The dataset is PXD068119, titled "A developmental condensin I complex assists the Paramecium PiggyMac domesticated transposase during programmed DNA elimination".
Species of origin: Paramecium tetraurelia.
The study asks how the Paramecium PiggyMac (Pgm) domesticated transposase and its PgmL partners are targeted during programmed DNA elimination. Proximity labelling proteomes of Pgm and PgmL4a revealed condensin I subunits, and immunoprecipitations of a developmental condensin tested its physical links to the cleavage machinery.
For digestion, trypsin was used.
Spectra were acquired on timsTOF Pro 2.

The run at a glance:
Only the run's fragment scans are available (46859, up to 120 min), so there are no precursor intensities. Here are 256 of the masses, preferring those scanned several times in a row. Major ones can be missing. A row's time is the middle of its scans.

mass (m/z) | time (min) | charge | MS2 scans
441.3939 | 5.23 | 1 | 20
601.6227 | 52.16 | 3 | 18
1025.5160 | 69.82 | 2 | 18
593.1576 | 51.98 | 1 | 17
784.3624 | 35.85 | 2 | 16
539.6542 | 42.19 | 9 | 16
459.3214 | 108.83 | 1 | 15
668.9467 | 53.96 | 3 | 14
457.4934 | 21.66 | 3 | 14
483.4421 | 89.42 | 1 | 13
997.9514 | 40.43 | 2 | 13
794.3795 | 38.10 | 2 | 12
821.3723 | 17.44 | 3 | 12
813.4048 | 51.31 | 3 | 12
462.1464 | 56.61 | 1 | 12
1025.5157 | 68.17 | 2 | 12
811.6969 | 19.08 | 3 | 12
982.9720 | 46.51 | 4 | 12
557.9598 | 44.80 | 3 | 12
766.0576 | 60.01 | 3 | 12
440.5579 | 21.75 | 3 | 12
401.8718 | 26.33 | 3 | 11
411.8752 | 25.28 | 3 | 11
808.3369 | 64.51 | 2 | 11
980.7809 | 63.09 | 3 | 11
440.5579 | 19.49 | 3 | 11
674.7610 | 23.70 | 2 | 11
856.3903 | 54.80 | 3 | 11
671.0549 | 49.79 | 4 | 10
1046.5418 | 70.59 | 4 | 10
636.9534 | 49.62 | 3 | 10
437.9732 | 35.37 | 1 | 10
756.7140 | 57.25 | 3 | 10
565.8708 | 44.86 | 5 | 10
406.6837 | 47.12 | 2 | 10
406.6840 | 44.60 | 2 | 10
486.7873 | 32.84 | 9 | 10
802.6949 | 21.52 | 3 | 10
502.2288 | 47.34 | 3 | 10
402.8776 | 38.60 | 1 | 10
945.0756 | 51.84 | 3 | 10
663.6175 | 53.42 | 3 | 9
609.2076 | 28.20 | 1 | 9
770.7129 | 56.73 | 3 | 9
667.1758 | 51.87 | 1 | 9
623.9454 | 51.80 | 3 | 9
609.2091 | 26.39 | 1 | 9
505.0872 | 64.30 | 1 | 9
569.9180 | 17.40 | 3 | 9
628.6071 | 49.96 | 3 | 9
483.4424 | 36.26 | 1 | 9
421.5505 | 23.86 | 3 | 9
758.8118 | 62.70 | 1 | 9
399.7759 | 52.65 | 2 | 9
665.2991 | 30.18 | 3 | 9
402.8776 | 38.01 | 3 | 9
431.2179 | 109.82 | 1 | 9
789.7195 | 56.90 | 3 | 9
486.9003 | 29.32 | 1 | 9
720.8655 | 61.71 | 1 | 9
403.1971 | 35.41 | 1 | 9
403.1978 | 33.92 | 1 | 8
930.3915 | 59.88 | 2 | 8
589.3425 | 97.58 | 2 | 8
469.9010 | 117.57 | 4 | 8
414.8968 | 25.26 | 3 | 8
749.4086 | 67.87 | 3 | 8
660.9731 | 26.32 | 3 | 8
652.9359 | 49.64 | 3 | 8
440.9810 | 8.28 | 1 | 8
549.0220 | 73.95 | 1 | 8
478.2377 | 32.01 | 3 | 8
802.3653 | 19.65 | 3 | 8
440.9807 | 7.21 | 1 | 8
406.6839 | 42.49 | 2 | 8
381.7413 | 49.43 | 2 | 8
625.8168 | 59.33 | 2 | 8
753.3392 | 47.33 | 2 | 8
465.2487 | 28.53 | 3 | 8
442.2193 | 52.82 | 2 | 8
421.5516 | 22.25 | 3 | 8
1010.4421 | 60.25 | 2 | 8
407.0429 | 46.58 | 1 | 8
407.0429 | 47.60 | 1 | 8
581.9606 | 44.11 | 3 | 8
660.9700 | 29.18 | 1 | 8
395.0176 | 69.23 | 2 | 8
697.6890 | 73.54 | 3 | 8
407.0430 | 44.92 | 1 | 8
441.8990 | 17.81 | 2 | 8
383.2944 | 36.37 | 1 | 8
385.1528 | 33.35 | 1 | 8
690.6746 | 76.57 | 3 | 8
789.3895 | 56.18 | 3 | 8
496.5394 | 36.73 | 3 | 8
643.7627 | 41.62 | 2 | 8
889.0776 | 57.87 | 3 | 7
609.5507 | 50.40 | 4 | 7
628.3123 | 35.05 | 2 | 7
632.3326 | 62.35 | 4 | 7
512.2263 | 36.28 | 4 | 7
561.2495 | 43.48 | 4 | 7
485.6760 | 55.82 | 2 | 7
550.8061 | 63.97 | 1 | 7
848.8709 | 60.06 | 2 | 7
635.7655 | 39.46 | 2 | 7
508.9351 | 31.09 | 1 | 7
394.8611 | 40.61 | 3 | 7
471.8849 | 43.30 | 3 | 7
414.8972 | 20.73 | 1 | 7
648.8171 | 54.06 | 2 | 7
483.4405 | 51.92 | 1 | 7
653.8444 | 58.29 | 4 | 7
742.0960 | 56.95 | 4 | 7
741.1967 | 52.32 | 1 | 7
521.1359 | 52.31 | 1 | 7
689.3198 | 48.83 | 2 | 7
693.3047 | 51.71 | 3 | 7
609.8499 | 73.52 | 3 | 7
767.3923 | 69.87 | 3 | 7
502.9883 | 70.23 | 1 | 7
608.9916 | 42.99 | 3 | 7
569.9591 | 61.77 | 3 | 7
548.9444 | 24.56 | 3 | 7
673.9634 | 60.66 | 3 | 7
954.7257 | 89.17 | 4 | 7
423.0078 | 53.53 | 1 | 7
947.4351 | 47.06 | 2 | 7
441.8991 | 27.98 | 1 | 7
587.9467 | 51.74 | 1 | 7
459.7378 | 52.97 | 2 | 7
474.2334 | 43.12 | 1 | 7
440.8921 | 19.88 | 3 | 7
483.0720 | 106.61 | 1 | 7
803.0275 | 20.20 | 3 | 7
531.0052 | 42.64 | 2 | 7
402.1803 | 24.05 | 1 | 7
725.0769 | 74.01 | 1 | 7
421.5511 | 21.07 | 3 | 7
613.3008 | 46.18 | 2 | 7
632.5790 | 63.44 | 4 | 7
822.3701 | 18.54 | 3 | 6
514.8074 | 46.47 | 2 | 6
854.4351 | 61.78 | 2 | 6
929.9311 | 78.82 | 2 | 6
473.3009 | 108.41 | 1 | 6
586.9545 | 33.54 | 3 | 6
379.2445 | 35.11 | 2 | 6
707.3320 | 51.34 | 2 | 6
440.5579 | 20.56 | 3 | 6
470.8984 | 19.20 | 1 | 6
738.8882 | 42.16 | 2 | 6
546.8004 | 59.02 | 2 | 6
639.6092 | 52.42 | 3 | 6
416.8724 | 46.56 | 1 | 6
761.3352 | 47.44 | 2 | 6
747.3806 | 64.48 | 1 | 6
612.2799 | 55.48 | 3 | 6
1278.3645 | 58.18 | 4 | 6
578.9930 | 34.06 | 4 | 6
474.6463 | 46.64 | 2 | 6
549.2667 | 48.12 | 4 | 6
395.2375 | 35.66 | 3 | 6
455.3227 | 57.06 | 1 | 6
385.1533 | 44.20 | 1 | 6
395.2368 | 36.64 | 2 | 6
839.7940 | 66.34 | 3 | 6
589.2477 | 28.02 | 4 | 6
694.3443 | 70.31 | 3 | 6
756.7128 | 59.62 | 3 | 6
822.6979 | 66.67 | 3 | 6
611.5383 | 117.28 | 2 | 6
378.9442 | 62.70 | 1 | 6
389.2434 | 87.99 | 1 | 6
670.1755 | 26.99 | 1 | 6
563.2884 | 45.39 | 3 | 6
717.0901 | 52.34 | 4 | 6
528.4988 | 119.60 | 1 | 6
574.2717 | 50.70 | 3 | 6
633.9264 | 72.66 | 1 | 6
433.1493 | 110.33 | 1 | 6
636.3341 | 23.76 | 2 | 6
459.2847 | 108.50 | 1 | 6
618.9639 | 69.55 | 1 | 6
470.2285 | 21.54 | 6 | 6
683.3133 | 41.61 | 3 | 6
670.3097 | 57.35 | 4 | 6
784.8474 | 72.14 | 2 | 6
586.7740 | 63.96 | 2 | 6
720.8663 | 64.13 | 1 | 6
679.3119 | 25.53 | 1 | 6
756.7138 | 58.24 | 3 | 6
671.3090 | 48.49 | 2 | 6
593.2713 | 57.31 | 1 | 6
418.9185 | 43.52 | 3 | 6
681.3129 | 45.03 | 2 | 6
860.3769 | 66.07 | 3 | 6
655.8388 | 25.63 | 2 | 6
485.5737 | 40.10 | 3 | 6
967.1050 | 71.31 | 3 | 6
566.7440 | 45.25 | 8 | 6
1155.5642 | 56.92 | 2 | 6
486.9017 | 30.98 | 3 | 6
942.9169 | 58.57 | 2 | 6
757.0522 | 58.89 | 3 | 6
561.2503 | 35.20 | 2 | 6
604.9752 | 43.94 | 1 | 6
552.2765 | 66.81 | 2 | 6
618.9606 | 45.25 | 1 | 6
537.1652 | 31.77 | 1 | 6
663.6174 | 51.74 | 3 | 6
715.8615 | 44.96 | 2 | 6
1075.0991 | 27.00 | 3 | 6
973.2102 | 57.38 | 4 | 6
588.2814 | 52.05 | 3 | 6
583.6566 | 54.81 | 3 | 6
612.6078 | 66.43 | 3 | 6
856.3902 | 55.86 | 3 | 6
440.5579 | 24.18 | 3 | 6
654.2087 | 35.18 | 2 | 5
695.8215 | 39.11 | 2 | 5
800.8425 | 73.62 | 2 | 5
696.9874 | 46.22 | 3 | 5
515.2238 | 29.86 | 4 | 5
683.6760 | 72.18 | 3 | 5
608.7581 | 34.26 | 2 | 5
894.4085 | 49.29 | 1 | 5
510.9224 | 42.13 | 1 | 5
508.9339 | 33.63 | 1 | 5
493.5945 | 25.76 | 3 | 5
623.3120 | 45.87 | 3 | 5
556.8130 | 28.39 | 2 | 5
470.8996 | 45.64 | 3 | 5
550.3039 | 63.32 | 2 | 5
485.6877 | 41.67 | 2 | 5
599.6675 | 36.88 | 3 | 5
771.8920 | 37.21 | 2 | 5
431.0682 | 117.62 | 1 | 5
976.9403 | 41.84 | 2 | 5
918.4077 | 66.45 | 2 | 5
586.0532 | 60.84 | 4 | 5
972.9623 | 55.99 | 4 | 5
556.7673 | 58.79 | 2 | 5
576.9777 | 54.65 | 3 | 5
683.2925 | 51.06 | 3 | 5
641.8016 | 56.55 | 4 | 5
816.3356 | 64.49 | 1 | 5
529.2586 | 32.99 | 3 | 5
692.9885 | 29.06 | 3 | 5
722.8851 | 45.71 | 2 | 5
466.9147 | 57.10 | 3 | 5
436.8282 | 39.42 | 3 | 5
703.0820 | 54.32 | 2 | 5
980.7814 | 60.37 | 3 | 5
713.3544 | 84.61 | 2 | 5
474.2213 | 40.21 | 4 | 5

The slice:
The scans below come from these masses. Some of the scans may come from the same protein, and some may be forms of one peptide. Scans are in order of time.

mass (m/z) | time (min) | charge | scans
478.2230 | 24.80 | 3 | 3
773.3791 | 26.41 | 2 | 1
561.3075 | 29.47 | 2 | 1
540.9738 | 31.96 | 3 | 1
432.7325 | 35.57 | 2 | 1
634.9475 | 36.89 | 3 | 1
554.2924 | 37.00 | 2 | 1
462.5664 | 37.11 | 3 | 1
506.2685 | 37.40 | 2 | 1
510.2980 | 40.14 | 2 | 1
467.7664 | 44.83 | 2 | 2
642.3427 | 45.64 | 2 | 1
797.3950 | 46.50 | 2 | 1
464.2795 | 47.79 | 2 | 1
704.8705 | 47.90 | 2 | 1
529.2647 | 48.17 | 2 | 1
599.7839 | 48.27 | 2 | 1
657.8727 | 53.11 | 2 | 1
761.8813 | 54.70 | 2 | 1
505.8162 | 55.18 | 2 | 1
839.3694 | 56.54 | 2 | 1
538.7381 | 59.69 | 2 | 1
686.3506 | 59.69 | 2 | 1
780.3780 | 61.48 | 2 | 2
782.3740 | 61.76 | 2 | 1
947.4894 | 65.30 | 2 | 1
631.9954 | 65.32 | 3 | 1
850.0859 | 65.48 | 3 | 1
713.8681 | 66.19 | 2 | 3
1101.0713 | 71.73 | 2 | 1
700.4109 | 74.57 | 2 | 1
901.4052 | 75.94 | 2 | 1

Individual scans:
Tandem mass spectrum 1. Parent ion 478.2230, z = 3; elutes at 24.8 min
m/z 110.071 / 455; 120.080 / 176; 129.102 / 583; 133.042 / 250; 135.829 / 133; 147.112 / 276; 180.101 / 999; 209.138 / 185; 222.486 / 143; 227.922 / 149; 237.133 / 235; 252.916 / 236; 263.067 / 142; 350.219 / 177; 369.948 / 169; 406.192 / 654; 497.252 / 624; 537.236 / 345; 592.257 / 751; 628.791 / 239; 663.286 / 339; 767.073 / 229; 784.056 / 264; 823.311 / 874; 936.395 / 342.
Hits:
#1 LM(ox)VHIC(cam)AGESGDK, 99%
Source protein: 60S ribosomal protein L11 (GSPATT00037043001, A0CBU3)
Explained peaks: 110.071 (Imm-H), 129.102 (y(1)-H2O), 133.042 (Imm-C(cam)), 147.112 (y(1)), 209.138 (VH-CO internal), 237.133 (VH internal), 350.219 (VHI internal), 406.192 (y(4)), 497.252 (b(4)), 537.236 (y(10)++), 592.257 (y(6)), 663.286 (y(7)), 823.311 (y(8)), 936.395 (y(9))

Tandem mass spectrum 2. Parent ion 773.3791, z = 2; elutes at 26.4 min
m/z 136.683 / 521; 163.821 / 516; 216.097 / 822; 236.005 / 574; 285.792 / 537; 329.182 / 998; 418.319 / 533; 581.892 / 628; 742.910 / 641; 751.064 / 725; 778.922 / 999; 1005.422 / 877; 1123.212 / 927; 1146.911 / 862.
Hits:
#1 TNILVDNQNSDGQK, 60%
#2 other, 40%
Source protein: Uncharacterized protein (GSPATT00004859001, A0BIW9), if the peptide is right
Explained peaks: 216.097 (b(2)), 329.182 (b(3)), 1005.422 (y(9))

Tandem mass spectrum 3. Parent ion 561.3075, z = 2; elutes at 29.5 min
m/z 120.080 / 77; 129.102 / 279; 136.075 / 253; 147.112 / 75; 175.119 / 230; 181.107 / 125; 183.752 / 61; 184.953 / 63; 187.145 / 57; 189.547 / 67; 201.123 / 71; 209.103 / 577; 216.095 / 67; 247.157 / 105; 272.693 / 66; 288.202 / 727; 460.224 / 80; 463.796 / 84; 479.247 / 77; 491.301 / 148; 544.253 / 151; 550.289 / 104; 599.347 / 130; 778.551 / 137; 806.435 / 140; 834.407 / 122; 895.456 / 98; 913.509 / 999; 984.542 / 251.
Hits:
#1 HASNLPVDLR, 99%
Source protein: 60S ribosomal protein L35 (GSPATT00027797001, A0BDZ9)
Explained peaks: 175.119 (y(1)), 181.107 (a(2)), 209.103 (b(2)), 288.202 (y(2)), 599.347 (y(5)), 834.407 (b(8)), 913.509 (y(8)), 984.542 (y(9))

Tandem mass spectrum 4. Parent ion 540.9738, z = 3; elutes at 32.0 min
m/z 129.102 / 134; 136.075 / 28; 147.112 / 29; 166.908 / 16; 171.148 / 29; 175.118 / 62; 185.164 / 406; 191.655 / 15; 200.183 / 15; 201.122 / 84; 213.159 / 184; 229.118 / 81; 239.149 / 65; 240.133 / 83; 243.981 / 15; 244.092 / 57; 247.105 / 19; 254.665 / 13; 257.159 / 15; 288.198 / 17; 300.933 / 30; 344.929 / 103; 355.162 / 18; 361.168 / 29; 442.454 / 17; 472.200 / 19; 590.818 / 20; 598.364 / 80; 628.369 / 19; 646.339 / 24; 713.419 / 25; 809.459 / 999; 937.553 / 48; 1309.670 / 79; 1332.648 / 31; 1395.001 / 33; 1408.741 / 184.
Hits:
#1 IVVEDQKPNPNVIR, 99%
Source protein: DNA/RNA-binding protein Alba-like domain-containing protein (GSPATT00033275001, A0BY05)
Explained peaks: 175.118 (y(1)), 185.164 (a(2)), 201.122 (VE-CO internal), 213.159 (b(2)), 229.118 (VE internal), 244.092 (DQ internal), 257.159 (QK internal), 288.198 (y(2)), 472.200 (VEDQ internal), 590.818 (y(10)++), 598.364 (y(5)), 646.339 (y(11)-H2O++), 809.459 (y(7)), 937.553 (y(8)), 1309.670 (y(11)), 1408.741 (y(12))

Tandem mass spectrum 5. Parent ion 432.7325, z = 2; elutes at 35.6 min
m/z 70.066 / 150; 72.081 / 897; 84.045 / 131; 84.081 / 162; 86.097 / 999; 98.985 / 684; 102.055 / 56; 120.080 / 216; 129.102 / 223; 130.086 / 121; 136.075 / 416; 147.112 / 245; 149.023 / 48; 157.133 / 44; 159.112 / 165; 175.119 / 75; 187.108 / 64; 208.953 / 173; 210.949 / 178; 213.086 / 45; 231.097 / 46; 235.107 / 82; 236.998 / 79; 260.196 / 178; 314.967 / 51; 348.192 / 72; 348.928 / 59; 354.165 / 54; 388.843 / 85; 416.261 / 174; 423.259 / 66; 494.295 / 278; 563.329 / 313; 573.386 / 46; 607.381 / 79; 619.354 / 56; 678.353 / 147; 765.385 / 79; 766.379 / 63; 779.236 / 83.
Hits:
#1 VSDFGLAR, 98%
Source protein: Protein kinase domain-containing protein (GSPATT00023613001, A0E569)
Explained peaks: 72.081 (Imm-V), 86.097 (Imm-L/I), 120.080 (Imm-F), 159.112 (a(2)), 175.119 (y(1)), 187.108 (b(2)), 416.261 (y(4)), 563.329 (y(5)), 678.353 (y(6)), 765.385 (y(7))

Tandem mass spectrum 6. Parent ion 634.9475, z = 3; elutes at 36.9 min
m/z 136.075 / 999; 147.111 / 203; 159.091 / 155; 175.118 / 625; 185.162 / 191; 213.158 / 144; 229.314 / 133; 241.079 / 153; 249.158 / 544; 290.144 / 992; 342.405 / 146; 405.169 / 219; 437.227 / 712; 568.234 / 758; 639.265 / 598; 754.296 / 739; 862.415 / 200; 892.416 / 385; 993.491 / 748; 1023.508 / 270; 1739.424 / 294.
Hits:
#1 LWHPTQEEQDAYDDR, 99%
Source protein: PiggyBac transposable element-derived protein domain-containing protein (GSPATT00016532001, A0DFA2)
Explained peaks: 136.075 (Imm-Y), 159.091 (Imm-W), 175.118 (y(1)), 290.144 (y(2)), 405.169 (y(3)), 437.227 (b(3)), 568.234 (y(4)), 639.265 (y(5)), 754.296 (y(6)), 892.416 (b(7))

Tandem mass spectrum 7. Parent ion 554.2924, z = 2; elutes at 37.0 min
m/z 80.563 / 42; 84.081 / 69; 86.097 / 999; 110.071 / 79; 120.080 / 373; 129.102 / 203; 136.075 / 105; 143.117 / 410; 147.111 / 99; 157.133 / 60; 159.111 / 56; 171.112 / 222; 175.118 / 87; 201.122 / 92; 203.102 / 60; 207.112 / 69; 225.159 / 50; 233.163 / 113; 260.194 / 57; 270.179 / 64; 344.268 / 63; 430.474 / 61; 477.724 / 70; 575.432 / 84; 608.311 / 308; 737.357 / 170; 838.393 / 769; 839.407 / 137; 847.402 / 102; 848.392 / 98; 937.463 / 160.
Hits:
#1 GLVTESQFAR, 85%
#2 other, 15%
Source protein: EF-hand domain-containing protein (GSPATT00028939001, A0BH87)
Explained peaks: 86.097 (Imm-L/I), 120.080 (Imm-F), 143.117 (a(2)), 171.112 (b(2)), 175.118 (y(1)), 201.122 (VT internal), 270.179 (b(3)), 608.311 (y(5)), 737.357 (y(6)), 838.393 (y(7)), 937.463 (y(8))

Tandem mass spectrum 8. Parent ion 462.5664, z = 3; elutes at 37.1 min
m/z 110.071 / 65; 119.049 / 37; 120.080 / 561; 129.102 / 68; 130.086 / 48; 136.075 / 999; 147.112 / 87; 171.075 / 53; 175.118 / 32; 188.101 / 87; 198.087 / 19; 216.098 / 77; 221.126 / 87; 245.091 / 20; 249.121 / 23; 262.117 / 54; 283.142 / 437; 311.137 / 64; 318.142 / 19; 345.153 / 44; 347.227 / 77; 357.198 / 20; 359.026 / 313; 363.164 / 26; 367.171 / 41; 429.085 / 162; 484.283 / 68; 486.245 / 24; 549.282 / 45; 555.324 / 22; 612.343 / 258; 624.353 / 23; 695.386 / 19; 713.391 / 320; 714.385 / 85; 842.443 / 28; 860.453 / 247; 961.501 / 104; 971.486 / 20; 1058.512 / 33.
Hits:
#1 YFNTFTGAHSLK, 99%
Source protein: 60S ribosomal protein L37a (GSPATT00022135001, A0E0Z9)
Explained peaks: 110.071 (Imm-H), 120.080 (Imm-F), 129.102 (y(1)-H2O), 130.086 (y(1)-NH3), 136.075 (Imm-Y), 147.112 (y(1)), 188.101 (NT-CO internal), 198.087 (NT-H2O internal), 216.098 (NT internal), 221.126 (TF-CO internal), 249.121 (TF internal), 262.117 (FN internal), 283.142 (a(2)), 311.137 (b(2)), 345.153 (FNT-H2O internal), 347.227 (y(3)), 357.198 (y(7)++), 363.164 (FNT internal), 367.171 (TGAH internal), 484.283 (y(4)), 555.324 (y(5)), 612.343 (y(6)), 695.386 (y(7)-H2O), 713.391 (y(7)), 842.443 (y(8)-H2O), 860.453 (y(8)), 961.501 (y(9)), 1058.512 (y(10)-NH3)

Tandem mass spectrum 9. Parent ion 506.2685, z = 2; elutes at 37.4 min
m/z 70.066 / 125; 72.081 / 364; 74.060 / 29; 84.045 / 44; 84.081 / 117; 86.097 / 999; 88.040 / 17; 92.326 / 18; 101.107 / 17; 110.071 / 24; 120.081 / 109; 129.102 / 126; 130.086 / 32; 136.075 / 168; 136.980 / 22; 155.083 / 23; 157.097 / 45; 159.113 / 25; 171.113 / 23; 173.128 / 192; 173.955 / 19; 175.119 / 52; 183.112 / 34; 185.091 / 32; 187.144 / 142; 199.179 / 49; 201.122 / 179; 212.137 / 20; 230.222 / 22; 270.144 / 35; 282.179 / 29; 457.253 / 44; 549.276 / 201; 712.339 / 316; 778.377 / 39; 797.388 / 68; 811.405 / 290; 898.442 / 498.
Hits:
#1 ISVYC(cam)TIR, 99%
Source protein: a variant or close relative of 60S ribosomal protein L11 (GSPATT00037043001, A0CBU3)
Explained peaks: 72.081 (Imm-V), 74.060 (Imm-T), 86.097 (Imm-L/I), 136.075 (Imm-Y), 173.128 (a(2)), 175.119 (y(1)), 183.112 (b(2)-H2O), 201.122 (b(2)), 282.179 (b(3)-H2O), 549.276 (y(4)), 712.339 (y(5)), 811.405 (y(6)), 898.442 (y(7))

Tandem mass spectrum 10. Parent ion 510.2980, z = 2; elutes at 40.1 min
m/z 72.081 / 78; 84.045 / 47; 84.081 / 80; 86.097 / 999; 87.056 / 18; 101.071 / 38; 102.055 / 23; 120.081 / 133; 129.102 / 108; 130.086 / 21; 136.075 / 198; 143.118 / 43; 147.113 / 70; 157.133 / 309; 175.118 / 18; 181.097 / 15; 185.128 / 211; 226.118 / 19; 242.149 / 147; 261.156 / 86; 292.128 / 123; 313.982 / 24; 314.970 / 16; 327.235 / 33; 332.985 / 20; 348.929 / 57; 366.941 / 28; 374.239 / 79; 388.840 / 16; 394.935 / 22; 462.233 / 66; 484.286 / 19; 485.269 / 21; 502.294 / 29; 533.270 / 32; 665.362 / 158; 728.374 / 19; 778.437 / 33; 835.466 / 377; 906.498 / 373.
Hits:
#1 IAGLYQINK, 99%
Source protein: DNA/RNA-binding protein Alba-like domain-containing protein (GSPATT00033275001, A0BY05)
Explained peaks: 84.045 (Imm-Q-NH3), 84.081 (Imm-K-NH3), 86.097 (Imm-L/I), 87.056 (Imm-N), 101.071 (Imm-Q), 129.102 (y(1)-H2O), 130.086 (y(1)-NH3), 136.075 (Imm-Y), 147.113 (y(1)), 157.133 (a(2)), 185.128 (b(2)), 242.149 (b(3)), 261.156 (y(2)), 292.128 (YQ internal), 374.239 (y(3)), 462.233 (GLYQ internal), 484.286 (y(4)-H2O), 485.269 (y(4)-NH3), 502.294 (y(4)), 665.362 (y(5)), 778.437 (y(6)), 835.466 (y(7)), 906.498 (y(8))

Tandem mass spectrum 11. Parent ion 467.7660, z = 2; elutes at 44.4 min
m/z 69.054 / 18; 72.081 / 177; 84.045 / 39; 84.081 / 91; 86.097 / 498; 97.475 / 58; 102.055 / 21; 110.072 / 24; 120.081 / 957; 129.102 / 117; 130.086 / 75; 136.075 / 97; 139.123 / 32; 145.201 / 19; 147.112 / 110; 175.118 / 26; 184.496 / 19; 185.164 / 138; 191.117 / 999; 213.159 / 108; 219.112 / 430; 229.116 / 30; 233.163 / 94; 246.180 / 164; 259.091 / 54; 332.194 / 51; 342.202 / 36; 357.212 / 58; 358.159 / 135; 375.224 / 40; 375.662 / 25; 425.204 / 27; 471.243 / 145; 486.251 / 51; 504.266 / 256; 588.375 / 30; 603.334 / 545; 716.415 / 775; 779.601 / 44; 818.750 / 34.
Hits:
#1 AFLVEEVK, 99%
Source protein: 60S ribosomal protein L34 (GSPATT00033870001, A0C0S7)
Explained peaks: 72.081 (Imm-V), 84.045 (Imm-E-H2O), 84.081 (Imm-K-NH3), 86.097 (Imm-L/I), 102.055 (Imm-E), 120.081 (Imm-F), 129.102 (y(1)-H2O), 130.086 (y(1)-NH3), 147.112 (y(1)), 185.164 (LV-CO internal), 191.117 (a(2)), 213.159 (LV internal), 219.112 (b(2)), 229.116 (VE internal), 246.180 (y(2)), 259.091 (EE internal), 332.194 (b(3)), 342.202 (LVE internal), 357.212 (y(3)-H2O), 358.159 (VEE internal), 375.224 (y(3)), 471.243 (LVEE internal), 486.251 (y(4)-H2O), 504.266 (y(4)), 603.334 (y(5)), 716.415 (y(6))

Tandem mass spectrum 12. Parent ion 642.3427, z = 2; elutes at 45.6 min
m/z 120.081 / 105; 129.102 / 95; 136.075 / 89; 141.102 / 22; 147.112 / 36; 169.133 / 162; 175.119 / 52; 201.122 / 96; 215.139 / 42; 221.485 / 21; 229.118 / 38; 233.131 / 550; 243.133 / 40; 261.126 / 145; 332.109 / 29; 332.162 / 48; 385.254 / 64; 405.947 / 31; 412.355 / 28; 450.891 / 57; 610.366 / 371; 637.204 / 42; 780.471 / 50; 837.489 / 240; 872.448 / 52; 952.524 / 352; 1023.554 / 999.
Hits:
#1 M(ox)IADGGLPQPIR, 99%
Source protein: ADP,ATP carrier protein (GSPATT00024459001, A0E8W1)
Explained peaks: 175.119 (y(1)), 233.131 (a(2)), 261.126 (b(2)), 332.162 (b(3)), 385.254 (y(3)), 610.366 (y(5)), 780.471 (y(7)), 837.489 (y(8)), 952.524 (y(9)), 1023.554 (y(10))

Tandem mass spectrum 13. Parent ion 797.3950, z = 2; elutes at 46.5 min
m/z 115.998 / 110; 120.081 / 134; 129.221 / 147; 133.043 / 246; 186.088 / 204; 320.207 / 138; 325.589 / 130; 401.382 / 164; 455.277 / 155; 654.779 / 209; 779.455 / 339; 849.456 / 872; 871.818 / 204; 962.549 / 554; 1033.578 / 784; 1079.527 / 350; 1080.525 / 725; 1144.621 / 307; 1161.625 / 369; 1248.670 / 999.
Hits:
#1 NAC(cam)SQALLNYNAVR, 90%
Source protein: Schlafen AlbA-2 domain-containing protein (GSPATT00023052001, A0E3L2)
Explained peaks: 133.043 (Imm-C(cam)), 186.088 (b(2)), 849.456 (y(7)), 962.549 (y(8)), 1033.578 (y(9)), 1144.621 (y(10)-NH3), 1161.625 (y(10)), 1248.670 (y(11))

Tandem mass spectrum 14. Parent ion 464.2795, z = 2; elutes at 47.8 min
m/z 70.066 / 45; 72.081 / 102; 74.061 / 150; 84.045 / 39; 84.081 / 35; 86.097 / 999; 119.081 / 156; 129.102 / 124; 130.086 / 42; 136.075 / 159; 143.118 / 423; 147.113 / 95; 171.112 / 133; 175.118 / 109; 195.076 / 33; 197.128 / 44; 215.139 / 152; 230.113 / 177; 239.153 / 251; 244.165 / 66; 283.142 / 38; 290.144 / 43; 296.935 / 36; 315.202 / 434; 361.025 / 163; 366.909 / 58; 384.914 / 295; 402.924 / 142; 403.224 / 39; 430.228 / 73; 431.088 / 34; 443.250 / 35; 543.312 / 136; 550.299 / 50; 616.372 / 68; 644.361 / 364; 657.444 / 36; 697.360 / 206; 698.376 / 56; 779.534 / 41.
Hits:
#1 GLLTIDPAK, 98%
Source protein: Protein kinase domain-containing protein (GSPATT00023613001, A0E569)
Explained peaks: 70.066 (Imm-P), 74.061 (Imm-T), 84.081 (Imm-K-NH3), 86.097 (Imm-L/I), 129.102 (y(1)-H2O), 130.086 (y(1)-NH3), 143.118 (a(2)), 147.113 (y(1)), 171.112 (b(2)), 197.128 (LT-H2O internal), 215.139 (LT internal), 315.202 (y(3)), 430.228 (y(4)), 443.250 (LTID internal), 543.312 (y(5)), 644.361 (y(6))

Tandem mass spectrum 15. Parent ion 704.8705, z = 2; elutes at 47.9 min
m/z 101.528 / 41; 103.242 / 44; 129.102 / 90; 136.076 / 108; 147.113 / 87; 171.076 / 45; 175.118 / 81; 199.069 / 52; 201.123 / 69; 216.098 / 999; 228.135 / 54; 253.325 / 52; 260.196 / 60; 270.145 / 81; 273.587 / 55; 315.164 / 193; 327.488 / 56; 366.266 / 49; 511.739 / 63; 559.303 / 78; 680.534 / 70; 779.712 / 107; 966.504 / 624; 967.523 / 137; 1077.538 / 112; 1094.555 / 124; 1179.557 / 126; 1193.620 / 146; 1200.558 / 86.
Hits:
#1 TNVQSDELYVIK, 90%
Source protein: Alpha-type protein kinase domain-containing protein (GSPATT00019117001, A0DPG8)
Explained peaks: 129.102 (y(1)-H2O), 136.076 (Imm-Y), 147.113 (y(1)), 199.069 (b(2)-NH3), 216.098 (b(2)), 228.135 (VQ internal), 260.196 (y(2)), 315.164 (b(3)), 966.504 (y(8)), 1077.538 (y(9)-NH3), 1094.555 (y(9)), 1193.620 (y(10))

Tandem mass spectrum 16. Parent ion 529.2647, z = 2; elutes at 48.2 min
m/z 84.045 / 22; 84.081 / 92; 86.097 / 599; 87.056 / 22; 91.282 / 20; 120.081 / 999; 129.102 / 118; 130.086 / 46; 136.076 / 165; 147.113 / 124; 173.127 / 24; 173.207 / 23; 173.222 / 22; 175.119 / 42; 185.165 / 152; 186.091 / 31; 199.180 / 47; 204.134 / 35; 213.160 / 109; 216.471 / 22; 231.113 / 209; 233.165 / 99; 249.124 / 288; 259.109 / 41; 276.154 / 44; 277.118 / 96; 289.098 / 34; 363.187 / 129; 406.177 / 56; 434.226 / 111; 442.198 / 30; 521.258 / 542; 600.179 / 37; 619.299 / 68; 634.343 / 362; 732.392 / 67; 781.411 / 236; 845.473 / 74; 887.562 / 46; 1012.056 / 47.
Hits:
#1 EFFLSASEK, 99%
Source protein: PiggyBac transposable element-derived protein domain-containing protein (GSPATT00016532001, A0DFA2)
Explained peaks: 84.045 (Imm-E-H2O), 84.081 (Imm-K-NH3), 86.097 (Imm-L/I), 120.081 (Imm-F), 129.102 (y(1)-H2O), 130.086 (y(1)-NH3), 147.113 (y(1)), 249.124 (a(2)), 259.109 (b(2)-H2O), 276.154 (y(2)), 277.118 (b(2)), 363.187 (y(3)), 406.177 (b(3)-H2O), 434.226 (y(4)), 521.258 (y(5)), 634.343 (y(6)), 781.411 (y(7))

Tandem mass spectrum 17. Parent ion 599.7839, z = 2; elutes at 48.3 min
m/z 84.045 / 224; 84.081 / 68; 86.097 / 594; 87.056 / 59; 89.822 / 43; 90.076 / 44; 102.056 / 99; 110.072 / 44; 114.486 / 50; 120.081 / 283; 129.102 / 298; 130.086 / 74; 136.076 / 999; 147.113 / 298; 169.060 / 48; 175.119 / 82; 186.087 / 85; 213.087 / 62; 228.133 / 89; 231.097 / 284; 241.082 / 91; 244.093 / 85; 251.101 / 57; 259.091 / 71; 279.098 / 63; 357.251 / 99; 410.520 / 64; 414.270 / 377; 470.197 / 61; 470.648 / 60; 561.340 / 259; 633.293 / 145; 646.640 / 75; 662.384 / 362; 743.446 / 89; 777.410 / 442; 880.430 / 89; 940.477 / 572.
Hits:
#1 EEYDTFGPIK, 99%
Source protein: fumarate hydratase (GSPATT00011064001, A0CXB5)
Explained peaks: 84.045 (Imm-E-H2O), 84.081 (Imm-K-NH3), 86.097 (Imm-L/I), 102.056 (a(1)), 120.081 (Imm-F), 129.102 (y(1)-H2O), 130.086 (y(1)-NH3), 136.076 (Imm-Y), 147.113 (y(1)), 231.097 (a(2)), 241.082 (b(2)-H2O), 251.101 (YD-CO internal), 259.091 (b(2)), 279.098 (YD internal), 357.251 (y(3)), 414.270 (y(4)), 561.340 (y(5)), 662.384 (y(6)), 777.410 (y(7)), 940.477 (y(8))

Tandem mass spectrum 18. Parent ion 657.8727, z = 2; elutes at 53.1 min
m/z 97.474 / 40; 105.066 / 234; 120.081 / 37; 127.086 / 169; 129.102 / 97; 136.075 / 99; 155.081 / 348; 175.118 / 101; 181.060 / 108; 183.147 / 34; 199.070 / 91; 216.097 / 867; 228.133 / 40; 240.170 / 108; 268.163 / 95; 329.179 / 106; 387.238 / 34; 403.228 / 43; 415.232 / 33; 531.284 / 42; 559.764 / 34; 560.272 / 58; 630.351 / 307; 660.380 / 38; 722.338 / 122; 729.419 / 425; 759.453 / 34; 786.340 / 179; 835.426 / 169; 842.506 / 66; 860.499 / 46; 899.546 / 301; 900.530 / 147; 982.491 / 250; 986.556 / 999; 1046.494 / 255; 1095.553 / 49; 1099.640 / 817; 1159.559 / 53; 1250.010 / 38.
Hits:
#1 SQLSGLVVQVER, 99%
Source protein: Schlafen AlbA-2 domain-containing protein (GSPATT00023052001, A0E3L2)
Explained peaks: 175.118 (y(1)), 199.070 (b(2)-NH3), 216.097 (b(2)), 228.133 (VQ internal), 329.179 (b(3)), 403.228 (y(3)), 531.284 (y(4)), 630.351 (y(5)), 729.419 (y(6)), 842.506 (y(7)), 986.556 (y(9)), 1099.640 (y(10))

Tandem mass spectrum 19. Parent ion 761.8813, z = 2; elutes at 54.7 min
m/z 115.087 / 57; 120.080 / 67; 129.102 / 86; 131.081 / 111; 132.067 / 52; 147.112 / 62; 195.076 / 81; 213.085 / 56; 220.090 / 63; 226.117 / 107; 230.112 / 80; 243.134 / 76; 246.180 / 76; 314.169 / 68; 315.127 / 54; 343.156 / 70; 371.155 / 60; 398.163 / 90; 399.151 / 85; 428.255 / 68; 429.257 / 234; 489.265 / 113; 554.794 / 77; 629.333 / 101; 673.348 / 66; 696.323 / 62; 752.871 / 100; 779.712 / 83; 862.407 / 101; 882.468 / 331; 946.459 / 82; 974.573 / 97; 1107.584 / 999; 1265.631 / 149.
Hits:
#1 QEGTPQFFVNEVK, 99%
Source protein: Cytosol aminopeptidase domain-containing protein (GSPATT00034808001, A0C3G2)
Explained peaks: 120.080 (Imm-F), 129.102 (y(1)-H2O), 147.112 (y(1)), 226.117 (PQ internal), 230.112 (a(2)), 246.180 (y(2)), 315.127 (b(3)), 398.163 (b(4)-H2O), 399.151 (b(4)-NH3), 489.265 (y(4)), 752.871 (prec-H2O++), 882.468 (y(7)), 1107.584 (y(9))

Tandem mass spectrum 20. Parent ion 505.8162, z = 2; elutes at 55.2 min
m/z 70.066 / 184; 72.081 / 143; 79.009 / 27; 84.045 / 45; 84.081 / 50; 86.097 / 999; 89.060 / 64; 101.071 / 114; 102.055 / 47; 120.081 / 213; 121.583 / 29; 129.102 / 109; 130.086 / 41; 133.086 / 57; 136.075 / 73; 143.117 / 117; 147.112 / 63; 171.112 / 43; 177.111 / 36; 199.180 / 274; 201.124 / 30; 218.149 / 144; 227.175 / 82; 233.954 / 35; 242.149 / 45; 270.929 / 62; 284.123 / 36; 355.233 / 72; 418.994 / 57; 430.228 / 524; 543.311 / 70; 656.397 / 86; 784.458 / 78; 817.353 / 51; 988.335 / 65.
Hits:
#1 ILQLIPDAK, 99%
Source protein: Extradiol ring-cleavage dioxygenase class III enzyme subunit B domain-containing protein (GSPATT00004613001, A0BDA2)
Explained peaks: 70.066 (Imm-P), 84.045 (Imm-Q-NH3), 84.081 (Imm-K-NH3), 86.097 (Imm-L/I), 101.071 (Imm-Q), 129.102 (y(1)-H2O), 130.086 (y(1)-NH3), 147.112 (y(1)), 199.180 (a(2)), 201.124 (y(2)-NH3), 218.149 (y(2)), 227.175 (b(2)), 242.149 (LQ internal), 284.123 (PDA internal), 355.233 (b(3)), 430.228 (y(4)), 543.311 (y(5)), 656.397 (y(6)), 784.458 (y(7))

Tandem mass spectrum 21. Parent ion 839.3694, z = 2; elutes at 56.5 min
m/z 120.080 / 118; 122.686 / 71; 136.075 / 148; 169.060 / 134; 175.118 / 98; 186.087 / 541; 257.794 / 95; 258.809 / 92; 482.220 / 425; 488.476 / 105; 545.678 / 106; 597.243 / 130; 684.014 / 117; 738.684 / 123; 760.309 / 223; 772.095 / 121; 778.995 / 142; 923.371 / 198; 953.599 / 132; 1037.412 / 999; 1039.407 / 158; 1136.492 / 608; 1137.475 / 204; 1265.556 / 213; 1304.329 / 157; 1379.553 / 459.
Hits:
#1 ANLNEVNYYDFC(cam)R, 99%
Source protein: EF-hand domain-containing protein (GSPATT00028939001, A0BH87)
Explained peaks: 120.080 (Imm-F), 136.075 (Imm-Y), 169.060 (b(2)-NH3), 175.118 (y(1)), 186.087 (b(2)), 482.220 (y(3)), 597.243 (y(4)), 760.309 (y(5)), 923.371 (y(6)), 1037.412 (y(7)), 1136.492 (y(8)), 1379.553 (y(10))

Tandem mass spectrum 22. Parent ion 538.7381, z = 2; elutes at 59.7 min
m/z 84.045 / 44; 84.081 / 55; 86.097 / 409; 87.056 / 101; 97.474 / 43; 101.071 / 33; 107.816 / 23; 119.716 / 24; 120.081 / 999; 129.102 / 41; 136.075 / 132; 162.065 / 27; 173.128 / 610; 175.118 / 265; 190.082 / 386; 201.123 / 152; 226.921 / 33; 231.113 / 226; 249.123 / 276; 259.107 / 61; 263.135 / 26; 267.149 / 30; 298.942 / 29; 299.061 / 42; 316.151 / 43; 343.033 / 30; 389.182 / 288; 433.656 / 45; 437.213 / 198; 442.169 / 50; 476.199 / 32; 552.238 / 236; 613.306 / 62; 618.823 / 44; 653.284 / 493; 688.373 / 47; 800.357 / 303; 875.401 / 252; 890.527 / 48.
Hits:
#1 EFFTDFDR, 99%
Source protein: EF-hand domain-containing protein (GSPATT00028939001, A0BH87)
Explained peaks: 84.045 (Imm-E-H2O), 120.081 (Imm-F), 175.118 (y(1)), 249.123 (a(2)), 259.107 (b(2)-H2O), 437.213 (y(3)), 552.238 (y(4)), 653.284 (y(5)), 800.357 (y(6))

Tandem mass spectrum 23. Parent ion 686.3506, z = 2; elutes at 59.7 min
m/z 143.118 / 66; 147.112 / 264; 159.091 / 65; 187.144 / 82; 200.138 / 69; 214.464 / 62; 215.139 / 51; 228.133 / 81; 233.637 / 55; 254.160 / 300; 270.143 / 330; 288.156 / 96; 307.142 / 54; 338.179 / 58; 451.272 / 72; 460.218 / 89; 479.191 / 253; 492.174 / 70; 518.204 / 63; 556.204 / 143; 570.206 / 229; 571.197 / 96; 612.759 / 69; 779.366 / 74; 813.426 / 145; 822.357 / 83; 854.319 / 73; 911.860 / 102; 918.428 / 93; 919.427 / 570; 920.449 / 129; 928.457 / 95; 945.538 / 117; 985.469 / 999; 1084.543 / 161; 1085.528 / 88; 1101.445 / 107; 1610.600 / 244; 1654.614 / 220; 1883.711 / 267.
Hits:
#1 SSLVGDSGFAIYR, 95%
Source protein: Protein phosphatase (GSPATT00035686001, A0C6Z0)
Explained peaks: 270.143 (b(3)-H2O), 288.156 (b(3)), 338.179 (y(2)), 451.272 (y(3)), 813.426 (y(7)), 928.457 (y(8)), 985.469 (y(9)), 1084.543 (y(10))

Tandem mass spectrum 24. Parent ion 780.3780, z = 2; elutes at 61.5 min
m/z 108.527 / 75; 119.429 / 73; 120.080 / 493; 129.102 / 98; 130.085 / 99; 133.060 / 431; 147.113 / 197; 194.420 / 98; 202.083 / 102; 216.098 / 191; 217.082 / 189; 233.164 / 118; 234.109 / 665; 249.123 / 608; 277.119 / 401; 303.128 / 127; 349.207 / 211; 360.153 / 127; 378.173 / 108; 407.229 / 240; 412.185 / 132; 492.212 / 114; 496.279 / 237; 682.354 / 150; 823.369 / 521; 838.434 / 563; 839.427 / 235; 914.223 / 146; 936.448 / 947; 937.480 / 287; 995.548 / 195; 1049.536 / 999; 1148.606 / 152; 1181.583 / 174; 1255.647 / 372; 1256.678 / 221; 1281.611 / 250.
Hits:
#1 EFTDQVDQVFTTK selected as M+2, 99%
Source protein: EF-hand domain-containing protein (GSPATT00028939001, A0BH87)
Explained peaks: 120.080 (Imm-F), 129.102 (y(1)-H2O), 130.085 (y(1)-NH3), 147.113 (y(1)), 249.123 (a(2)), 277.119 (b(2)), 349.207 (y(3)), 360.153 (b(3)-H2O), 378.173 (b(3)), 492.212 (FTDQ internal), 496.279 (y(4)), 838.434 (y(7)), 1281.611 (y(11))

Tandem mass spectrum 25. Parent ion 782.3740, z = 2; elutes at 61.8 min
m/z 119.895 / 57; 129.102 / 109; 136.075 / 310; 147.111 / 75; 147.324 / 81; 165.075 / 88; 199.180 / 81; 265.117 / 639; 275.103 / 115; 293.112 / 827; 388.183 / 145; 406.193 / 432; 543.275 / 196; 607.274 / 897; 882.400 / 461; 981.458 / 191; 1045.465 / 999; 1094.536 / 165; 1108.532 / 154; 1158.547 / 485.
Hits:
#1 EYIIYFQPM(ox)ESK, 99%
Source protein: Uncharacterized protein (GSPATT00026720001, A0EGF5)
Explained peaks: 129.102 (y(1)-H2O), 136.075 (Imm-Y), 147.111 (y(1)), 265.117 (a(2)), 275.103 (b(2)-H2O), 293.112 (b(2)), 388.183 (b(3)-H2O), 406.193 (b(3)), 543.275 (y(5)-CH4SO), 607.274 (y(5)), 882.400 (y(7)), 981.458 (y(8)-CH4SO), 1045.465 (y(8)), 1158.547 (y(9))

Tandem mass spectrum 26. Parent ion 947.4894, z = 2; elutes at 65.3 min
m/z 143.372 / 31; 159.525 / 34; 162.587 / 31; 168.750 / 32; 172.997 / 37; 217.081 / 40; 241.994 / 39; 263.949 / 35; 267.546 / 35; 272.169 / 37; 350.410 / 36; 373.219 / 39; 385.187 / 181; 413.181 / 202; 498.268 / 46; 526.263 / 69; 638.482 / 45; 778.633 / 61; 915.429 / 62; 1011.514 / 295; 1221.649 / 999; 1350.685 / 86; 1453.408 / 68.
Hits:
#1 EPGFLEPLPADQVQPTR, 90%
Source protein: DNA/RNA-binding protein Alba-like domain-containing protein (GSPATT00033275001, A0BY05)
Explained peaks: 373.219 (y(3)), 413.181 (b(4)-H2O), 526.263 (b(5)-H2O), 1011.514 (y(9)), 1221.649 (y(11)), 1350.685 (y(12))

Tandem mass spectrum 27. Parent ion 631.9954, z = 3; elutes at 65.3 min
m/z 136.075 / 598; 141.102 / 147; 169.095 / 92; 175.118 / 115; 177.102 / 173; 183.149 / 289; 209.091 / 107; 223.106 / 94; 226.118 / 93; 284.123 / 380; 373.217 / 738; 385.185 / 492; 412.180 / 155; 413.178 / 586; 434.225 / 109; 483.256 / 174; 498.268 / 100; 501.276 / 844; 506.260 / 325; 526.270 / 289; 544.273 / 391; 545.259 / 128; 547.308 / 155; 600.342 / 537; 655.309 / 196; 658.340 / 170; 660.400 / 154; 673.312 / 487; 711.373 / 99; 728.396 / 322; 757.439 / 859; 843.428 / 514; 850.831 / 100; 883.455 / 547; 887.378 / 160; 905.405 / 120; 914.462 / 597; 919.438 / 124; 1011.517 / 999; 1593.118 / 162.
Hits:
#1 EPGFLEPLPADQVQPTR, 99%
Source protein: DNA/RNA-binding protein Alba-like domain-containing protein (GSPATT00033275001, A0BY05)
Explained peaks: 141.102 (PA-CO internal), 169.095 (PA internal), 175.118 (y(1)), 209.091 (b(2)-H2O), 226.118 (QP internal), 284.123 (b(3)), 373.217 (y(3)), 412.180 (PADQ internal), 413.178 (b(4)-H2O), 501.276 (y(4)), 506.260 (y(9)++), 526.270 (b(5)-H2O), 544.273 (b(5)), 600.342 (y(5)), 655.309 (b(6)-H2O), 673.312 (b(6)), 711.373 (y(6)-NH3), 728.396 (y(6)), 843.428 (y(7)), 883.455 (b(8)), 914.462 (y(8)), 1011.517 (y(9))

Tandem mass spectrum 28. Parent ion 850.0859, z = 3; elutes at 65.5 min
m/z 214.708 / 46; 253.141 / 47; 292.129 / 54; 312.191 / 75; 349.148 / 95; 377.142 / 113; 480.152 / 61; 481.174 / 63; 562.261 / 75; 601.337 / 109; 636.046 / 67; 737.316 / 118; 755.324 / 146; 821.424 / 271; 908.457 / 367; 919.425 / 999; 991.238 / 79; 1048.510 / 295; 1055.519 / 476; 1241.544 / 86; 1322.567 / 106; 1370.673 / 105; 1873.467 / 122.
Hits:
#1 THTQDATPLTLGQEFSGYAQQVR, 90%
Source protein: fumarate hydratase (GSPATT00011064001, A0CXB5)
Explained peaks: 292.129 (b(5)++), 312.191 (TPL internal), 601.337 (y(5)), 737.316 (b(7)-H2O), 755.324 (b(7)), 821.424 (y(7)), 908.457 (y(8)), 1048.510 (b(10)-H2O), 1055.519 (y(9))

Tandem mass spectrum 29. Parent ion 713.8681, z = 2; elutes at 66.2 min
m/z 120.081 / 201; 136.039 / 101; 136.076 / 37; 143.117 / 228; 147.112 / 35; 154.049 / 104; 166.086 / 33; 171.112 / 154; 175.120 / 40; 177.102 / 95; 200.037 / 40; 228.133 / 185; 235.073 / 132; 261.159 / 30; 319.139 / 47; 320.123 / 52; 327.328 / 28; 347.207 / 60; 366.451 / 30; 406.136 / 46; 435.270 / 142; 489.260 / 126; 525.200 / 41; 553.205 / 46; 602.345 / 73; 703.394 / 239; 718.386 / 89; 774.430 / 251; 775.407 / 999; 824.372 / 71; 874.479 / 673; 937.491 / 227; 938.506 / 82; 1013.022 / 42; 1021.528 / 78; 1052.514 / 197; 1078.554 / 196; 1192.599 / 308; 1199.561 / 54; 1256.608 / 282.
Hits:
#1 VAGFDYATLDNLK, 90%
Source protein: Schlafen AlbA-2 domain-containing protein (GSPATT00023052001, A0E3L2)
Explained peaks: 120.081 (Imm-F), 136.076 (Imm-Y), 143.117 (a(2)), 147.112 (y(1)), 171.112 (b(2)), 228.133 (b(3)), 320.123 (GFD internal), 489.260 (y(4)), 602.345 (y(5)), 703.394 (y(6)), 774.430 (y(7)), 937.491 (y(8)), 1052.514 (y(9)), 1256.608 (y(11))
Another precursor seems to contribute: SM(ox)NGFVGPADIFR/2 at m/z 713.84, with 175.120 (y(1)), 235.073 (b(2)), 406.136 (b(4)), 435.270 (y(3)), 553.205 (b(5)), 718.386 (y(6)), 775.407 (y(7)), 1078.554 (y(10)), 1192.599 (y(11))

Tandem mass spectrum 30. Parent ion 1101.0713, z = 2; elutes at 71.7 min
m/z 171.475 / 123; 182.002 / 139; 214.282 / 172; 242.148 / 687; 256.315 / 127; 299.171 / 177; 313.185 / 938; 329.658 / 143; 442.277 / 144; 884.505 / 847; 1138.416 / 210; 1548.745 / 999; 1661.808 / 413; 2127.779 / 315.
Hits:
#1 IQAVQINEEYEPLEEGLVK, 90%
Source protein: DNA/RNA-binding protein Alba-like domain-containing protein (GSPATT00033275001, A0BY05)
Explained peaks: 242.148 (b(2)), 299.171 (QAV internal), 313.185 (b(3)), 884.505 (y(8)), 1548.745 (y(13)), 1661.808 (y(14))

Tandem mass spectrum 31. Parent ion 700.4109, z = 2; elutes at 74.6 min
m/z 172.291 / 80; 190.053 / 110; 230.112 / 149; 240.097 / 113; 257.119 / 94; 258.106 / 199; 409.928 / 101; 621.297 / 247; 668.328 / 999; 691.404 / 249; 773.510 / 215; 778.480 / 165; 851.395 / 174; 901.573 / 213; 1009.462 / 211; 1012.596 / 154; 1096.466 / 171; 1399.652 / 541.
Hits:
#1 QEIQQTIVSLLK, 90%
Source protein: Schlafen AlbA-2 domain-containing protein (GSPATT00023052001, A0E3L2)
Explained peaks: 230.112 (a(2)), 240.097 (b(2)-H2O), 258.106 (b(2)), 691.404 (prec-H2O++), 773.510 (y(7)), 901.573 (y(8)), 1012.596 (y(9)-NH3)

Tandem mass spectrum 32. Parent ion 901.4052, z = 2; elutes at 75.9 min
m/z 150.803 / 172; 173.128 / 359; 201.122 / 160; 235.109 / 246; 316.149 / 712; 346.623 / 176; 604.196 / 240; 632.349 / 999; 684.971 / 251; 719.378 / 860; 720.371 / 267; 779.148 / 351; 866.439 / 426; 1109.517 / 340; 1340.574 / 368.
Hits:
#1 SLDFDDENFSPVFNR, 90%
Source protein: PiggyBac transposable element-derived protein domain-containing protein (GSPATT00016532001, A0DFA2)
Explained peaks: 173.128 (a(2)), 201.122 (b(2)), 316.149 (b(3)), 632.349 (y(5)), 719.378 (y(6)), 866.439 (y(7)), 1109.517 (y(9))

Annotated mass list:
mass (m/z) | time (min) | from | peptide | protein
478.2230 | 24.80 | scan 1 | LM(ox)VHIC(cam)AGESGDK | 60S ribosomal protein L11 (A0CBU3)
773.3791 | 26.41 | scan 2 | TNILVDNQNSDGQK (uncertain) | Uncharacterized protein (A0BIW9), if the peptide is right
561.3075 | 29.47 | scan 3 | HASNLPVDLR | 60S ribosomal protein L35 (A0BDZ9)
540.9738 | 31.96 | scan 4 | IVVEDQKPNPNVIR | DNA/RNA-binding protein Alba-like domain-containing protein (A0BY05)
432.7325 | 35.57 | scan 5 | VSDFGLAR | Protein kinase domain-containing protein (A0E569)
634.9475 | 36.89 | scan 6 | LWHPTQEEQDAYDDR | PiggyBac transposable element-derived protein domain-containing protein (A0DFA2)
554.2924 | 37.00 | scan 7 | GLVTESQFAR | EF-hand domain-containing protein (A0BH87)
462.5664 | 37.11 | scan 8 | YFNTFTGAHSLK | 60S ribosomal protein L37a (A0E0Z9)
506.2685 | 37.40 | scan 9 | ISVYC(cam)TIR | a variant or close relative of 60S ribosomal protein L11 (A0CBU3)
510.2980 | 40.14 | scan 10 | IAGLYQINK | DNA/RNA-binding protein Alba-like domain-containing protein (A0BY05)
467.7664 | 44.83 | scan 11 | AFLVEEVK | 60S ribosomal protein L34 (A0C0S7)
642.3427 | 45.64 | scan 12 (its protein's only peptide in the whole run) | M(ox)IADGGLPQPIR | ADP,ATP carrier protein (A0E8W1) (rests on one peptide)
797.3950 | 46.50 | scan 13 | NAC(cam)SQALLNYNAVR | Schlafen AlbA-2 domain-containing protein (A0E3L2)
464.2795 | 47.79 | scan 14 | GLLTIDPAK | Protein kinase domain-containing protein (A0E569)
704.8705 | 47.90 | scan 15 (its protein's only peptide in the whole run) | TNVQSDELYVIK | Alpha-type protein kinase domain-containing protein (A0DPG8) (rests on one peptide)
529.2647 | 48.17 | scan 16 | EFFLSASEK | PiggyBac transposable element-derived protein domain-containing protein (A0DFA2)
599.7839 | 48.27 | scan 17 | EEYDTFGPIK | fumarate hydratase (A0CXB5)
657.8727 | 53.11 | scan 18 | SQLSGLVVQVER | Schlafen AlbA-2 domain-containing protein (A0E3L2)
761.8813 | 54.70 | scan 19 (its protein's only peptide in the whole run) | QEGTPQFFVNEVK | Cytosol aminopeptidase domain-containing protein (A0C3G2) (rests on one peptide)
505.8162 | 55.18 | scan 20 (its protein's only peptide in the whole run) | ILQLIPDAK | Extradiol ring-cleavage dioxygenase class III enzyme subunit B domain-containing protein (A0BDA2) (rests on one peptide)
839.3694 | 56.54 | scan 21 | ANLNEVNYYDFC(cam)R | EF-hand domain-containing protein (A0BH87)
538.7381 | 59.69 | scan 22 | EFFTDFDR | EF-hand domain-containing protein (A0BH87)
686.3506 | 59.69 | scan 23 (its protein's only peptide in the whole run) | SSLVGDSGFAIYR | Protein phosphatase (A0C6Z0) (rests on one peptide)
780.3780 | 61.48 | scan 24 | EFTDQVDQVFTTK selected as M+2 | EF-hand domain-containing protein (A0BH87)
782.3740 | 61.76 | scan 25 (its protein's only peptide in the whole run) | EYIIYFQPM(ox)ESK | Uncharacterized protein (A0EGF5) (rests on one peptide)
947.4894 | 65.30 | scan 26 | EPGFLEPLPADQVQPTR | DNA/RNA-binding protein Alba-like domain-containing protein (A0BY05)
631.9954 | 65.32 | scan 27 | EPGFLEPLPADQVQPTR | DNA/RNA-binding protein Alba-like domain-containing protein (A0BY05)
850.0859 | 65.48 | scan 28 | THTQDATPLTLGQEFSGYAQQVR | fumarate hydratase (A0CXB5)
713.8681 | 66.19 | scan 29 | VAGFDYATLDNLK | Schlafen AlbA-2 domain-containing protein (A0E3L2)
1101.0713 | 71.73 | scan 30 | IQAVQINEEYEPLEEGLVK | DNA/RNA-binding protein Alba-like domain-containing protein (A0BY05)
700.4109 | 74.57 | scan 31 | QEIQQTIVSLLK | Schlafen AlbA-2 domain-containing protein (A0E3L2)
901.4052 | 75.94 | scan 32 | SLDFDDENFSPVFNR | PiggyBac transposable element-derived protein domain-containing protein (A0DFA2)

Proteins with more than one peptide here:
- Scans 1 and 9: 2 peptides of 60S ribosomal protein L11 (GSPATT00037043001, A0CBU3) or of its close relatives.
- Scans 4, 10, 26, 27 and 30: 4 peptides of DNA/RNA-binding protein Alba-like domain-containing protein (GSPATT00033275001, A0BY05). These scans cover residues 10-23, 79-106 and 131-147 of its 321 residues.
- Scans 5 and 14: 2 peptides of Protein kinase domain-containing protein (GSPATT00023613001, A0E569). These scans cover residues 147-154 and 242-250 of its 309 residues.
- Scans 6, 16 and 32: 3 peptides of PiggyBac transposable element-derived protein domain-containing protein (GSPATT00016532001, A0DFA2). These scans cover residues 10-24, 33-47 and 51-59 of its 248 residues.
- Scans 7, 21, 22 and 24: 4 peptides of EF-hand domain-containing protein (GSPATT00028939001, A0BH87). These scans cover residues 47-54, 295-304, 452-464 and 579-591 of its 944 residues.
- Scans 13, 18, 29 and 31: 4 peptides of Schlafen AlbA-2 domain-containing protein (GSPATT00023052001, A0E3L2). These scans cover residues 119-132, 191-203, 244-255 and 282-293 of its 344 residues.
- Scans 17 and 28: 2 peptides of fumarate hydratase (GSPATT00011064001, A0CXB5). These scans cover residues 21-30 and 202-224 of its 484 residues.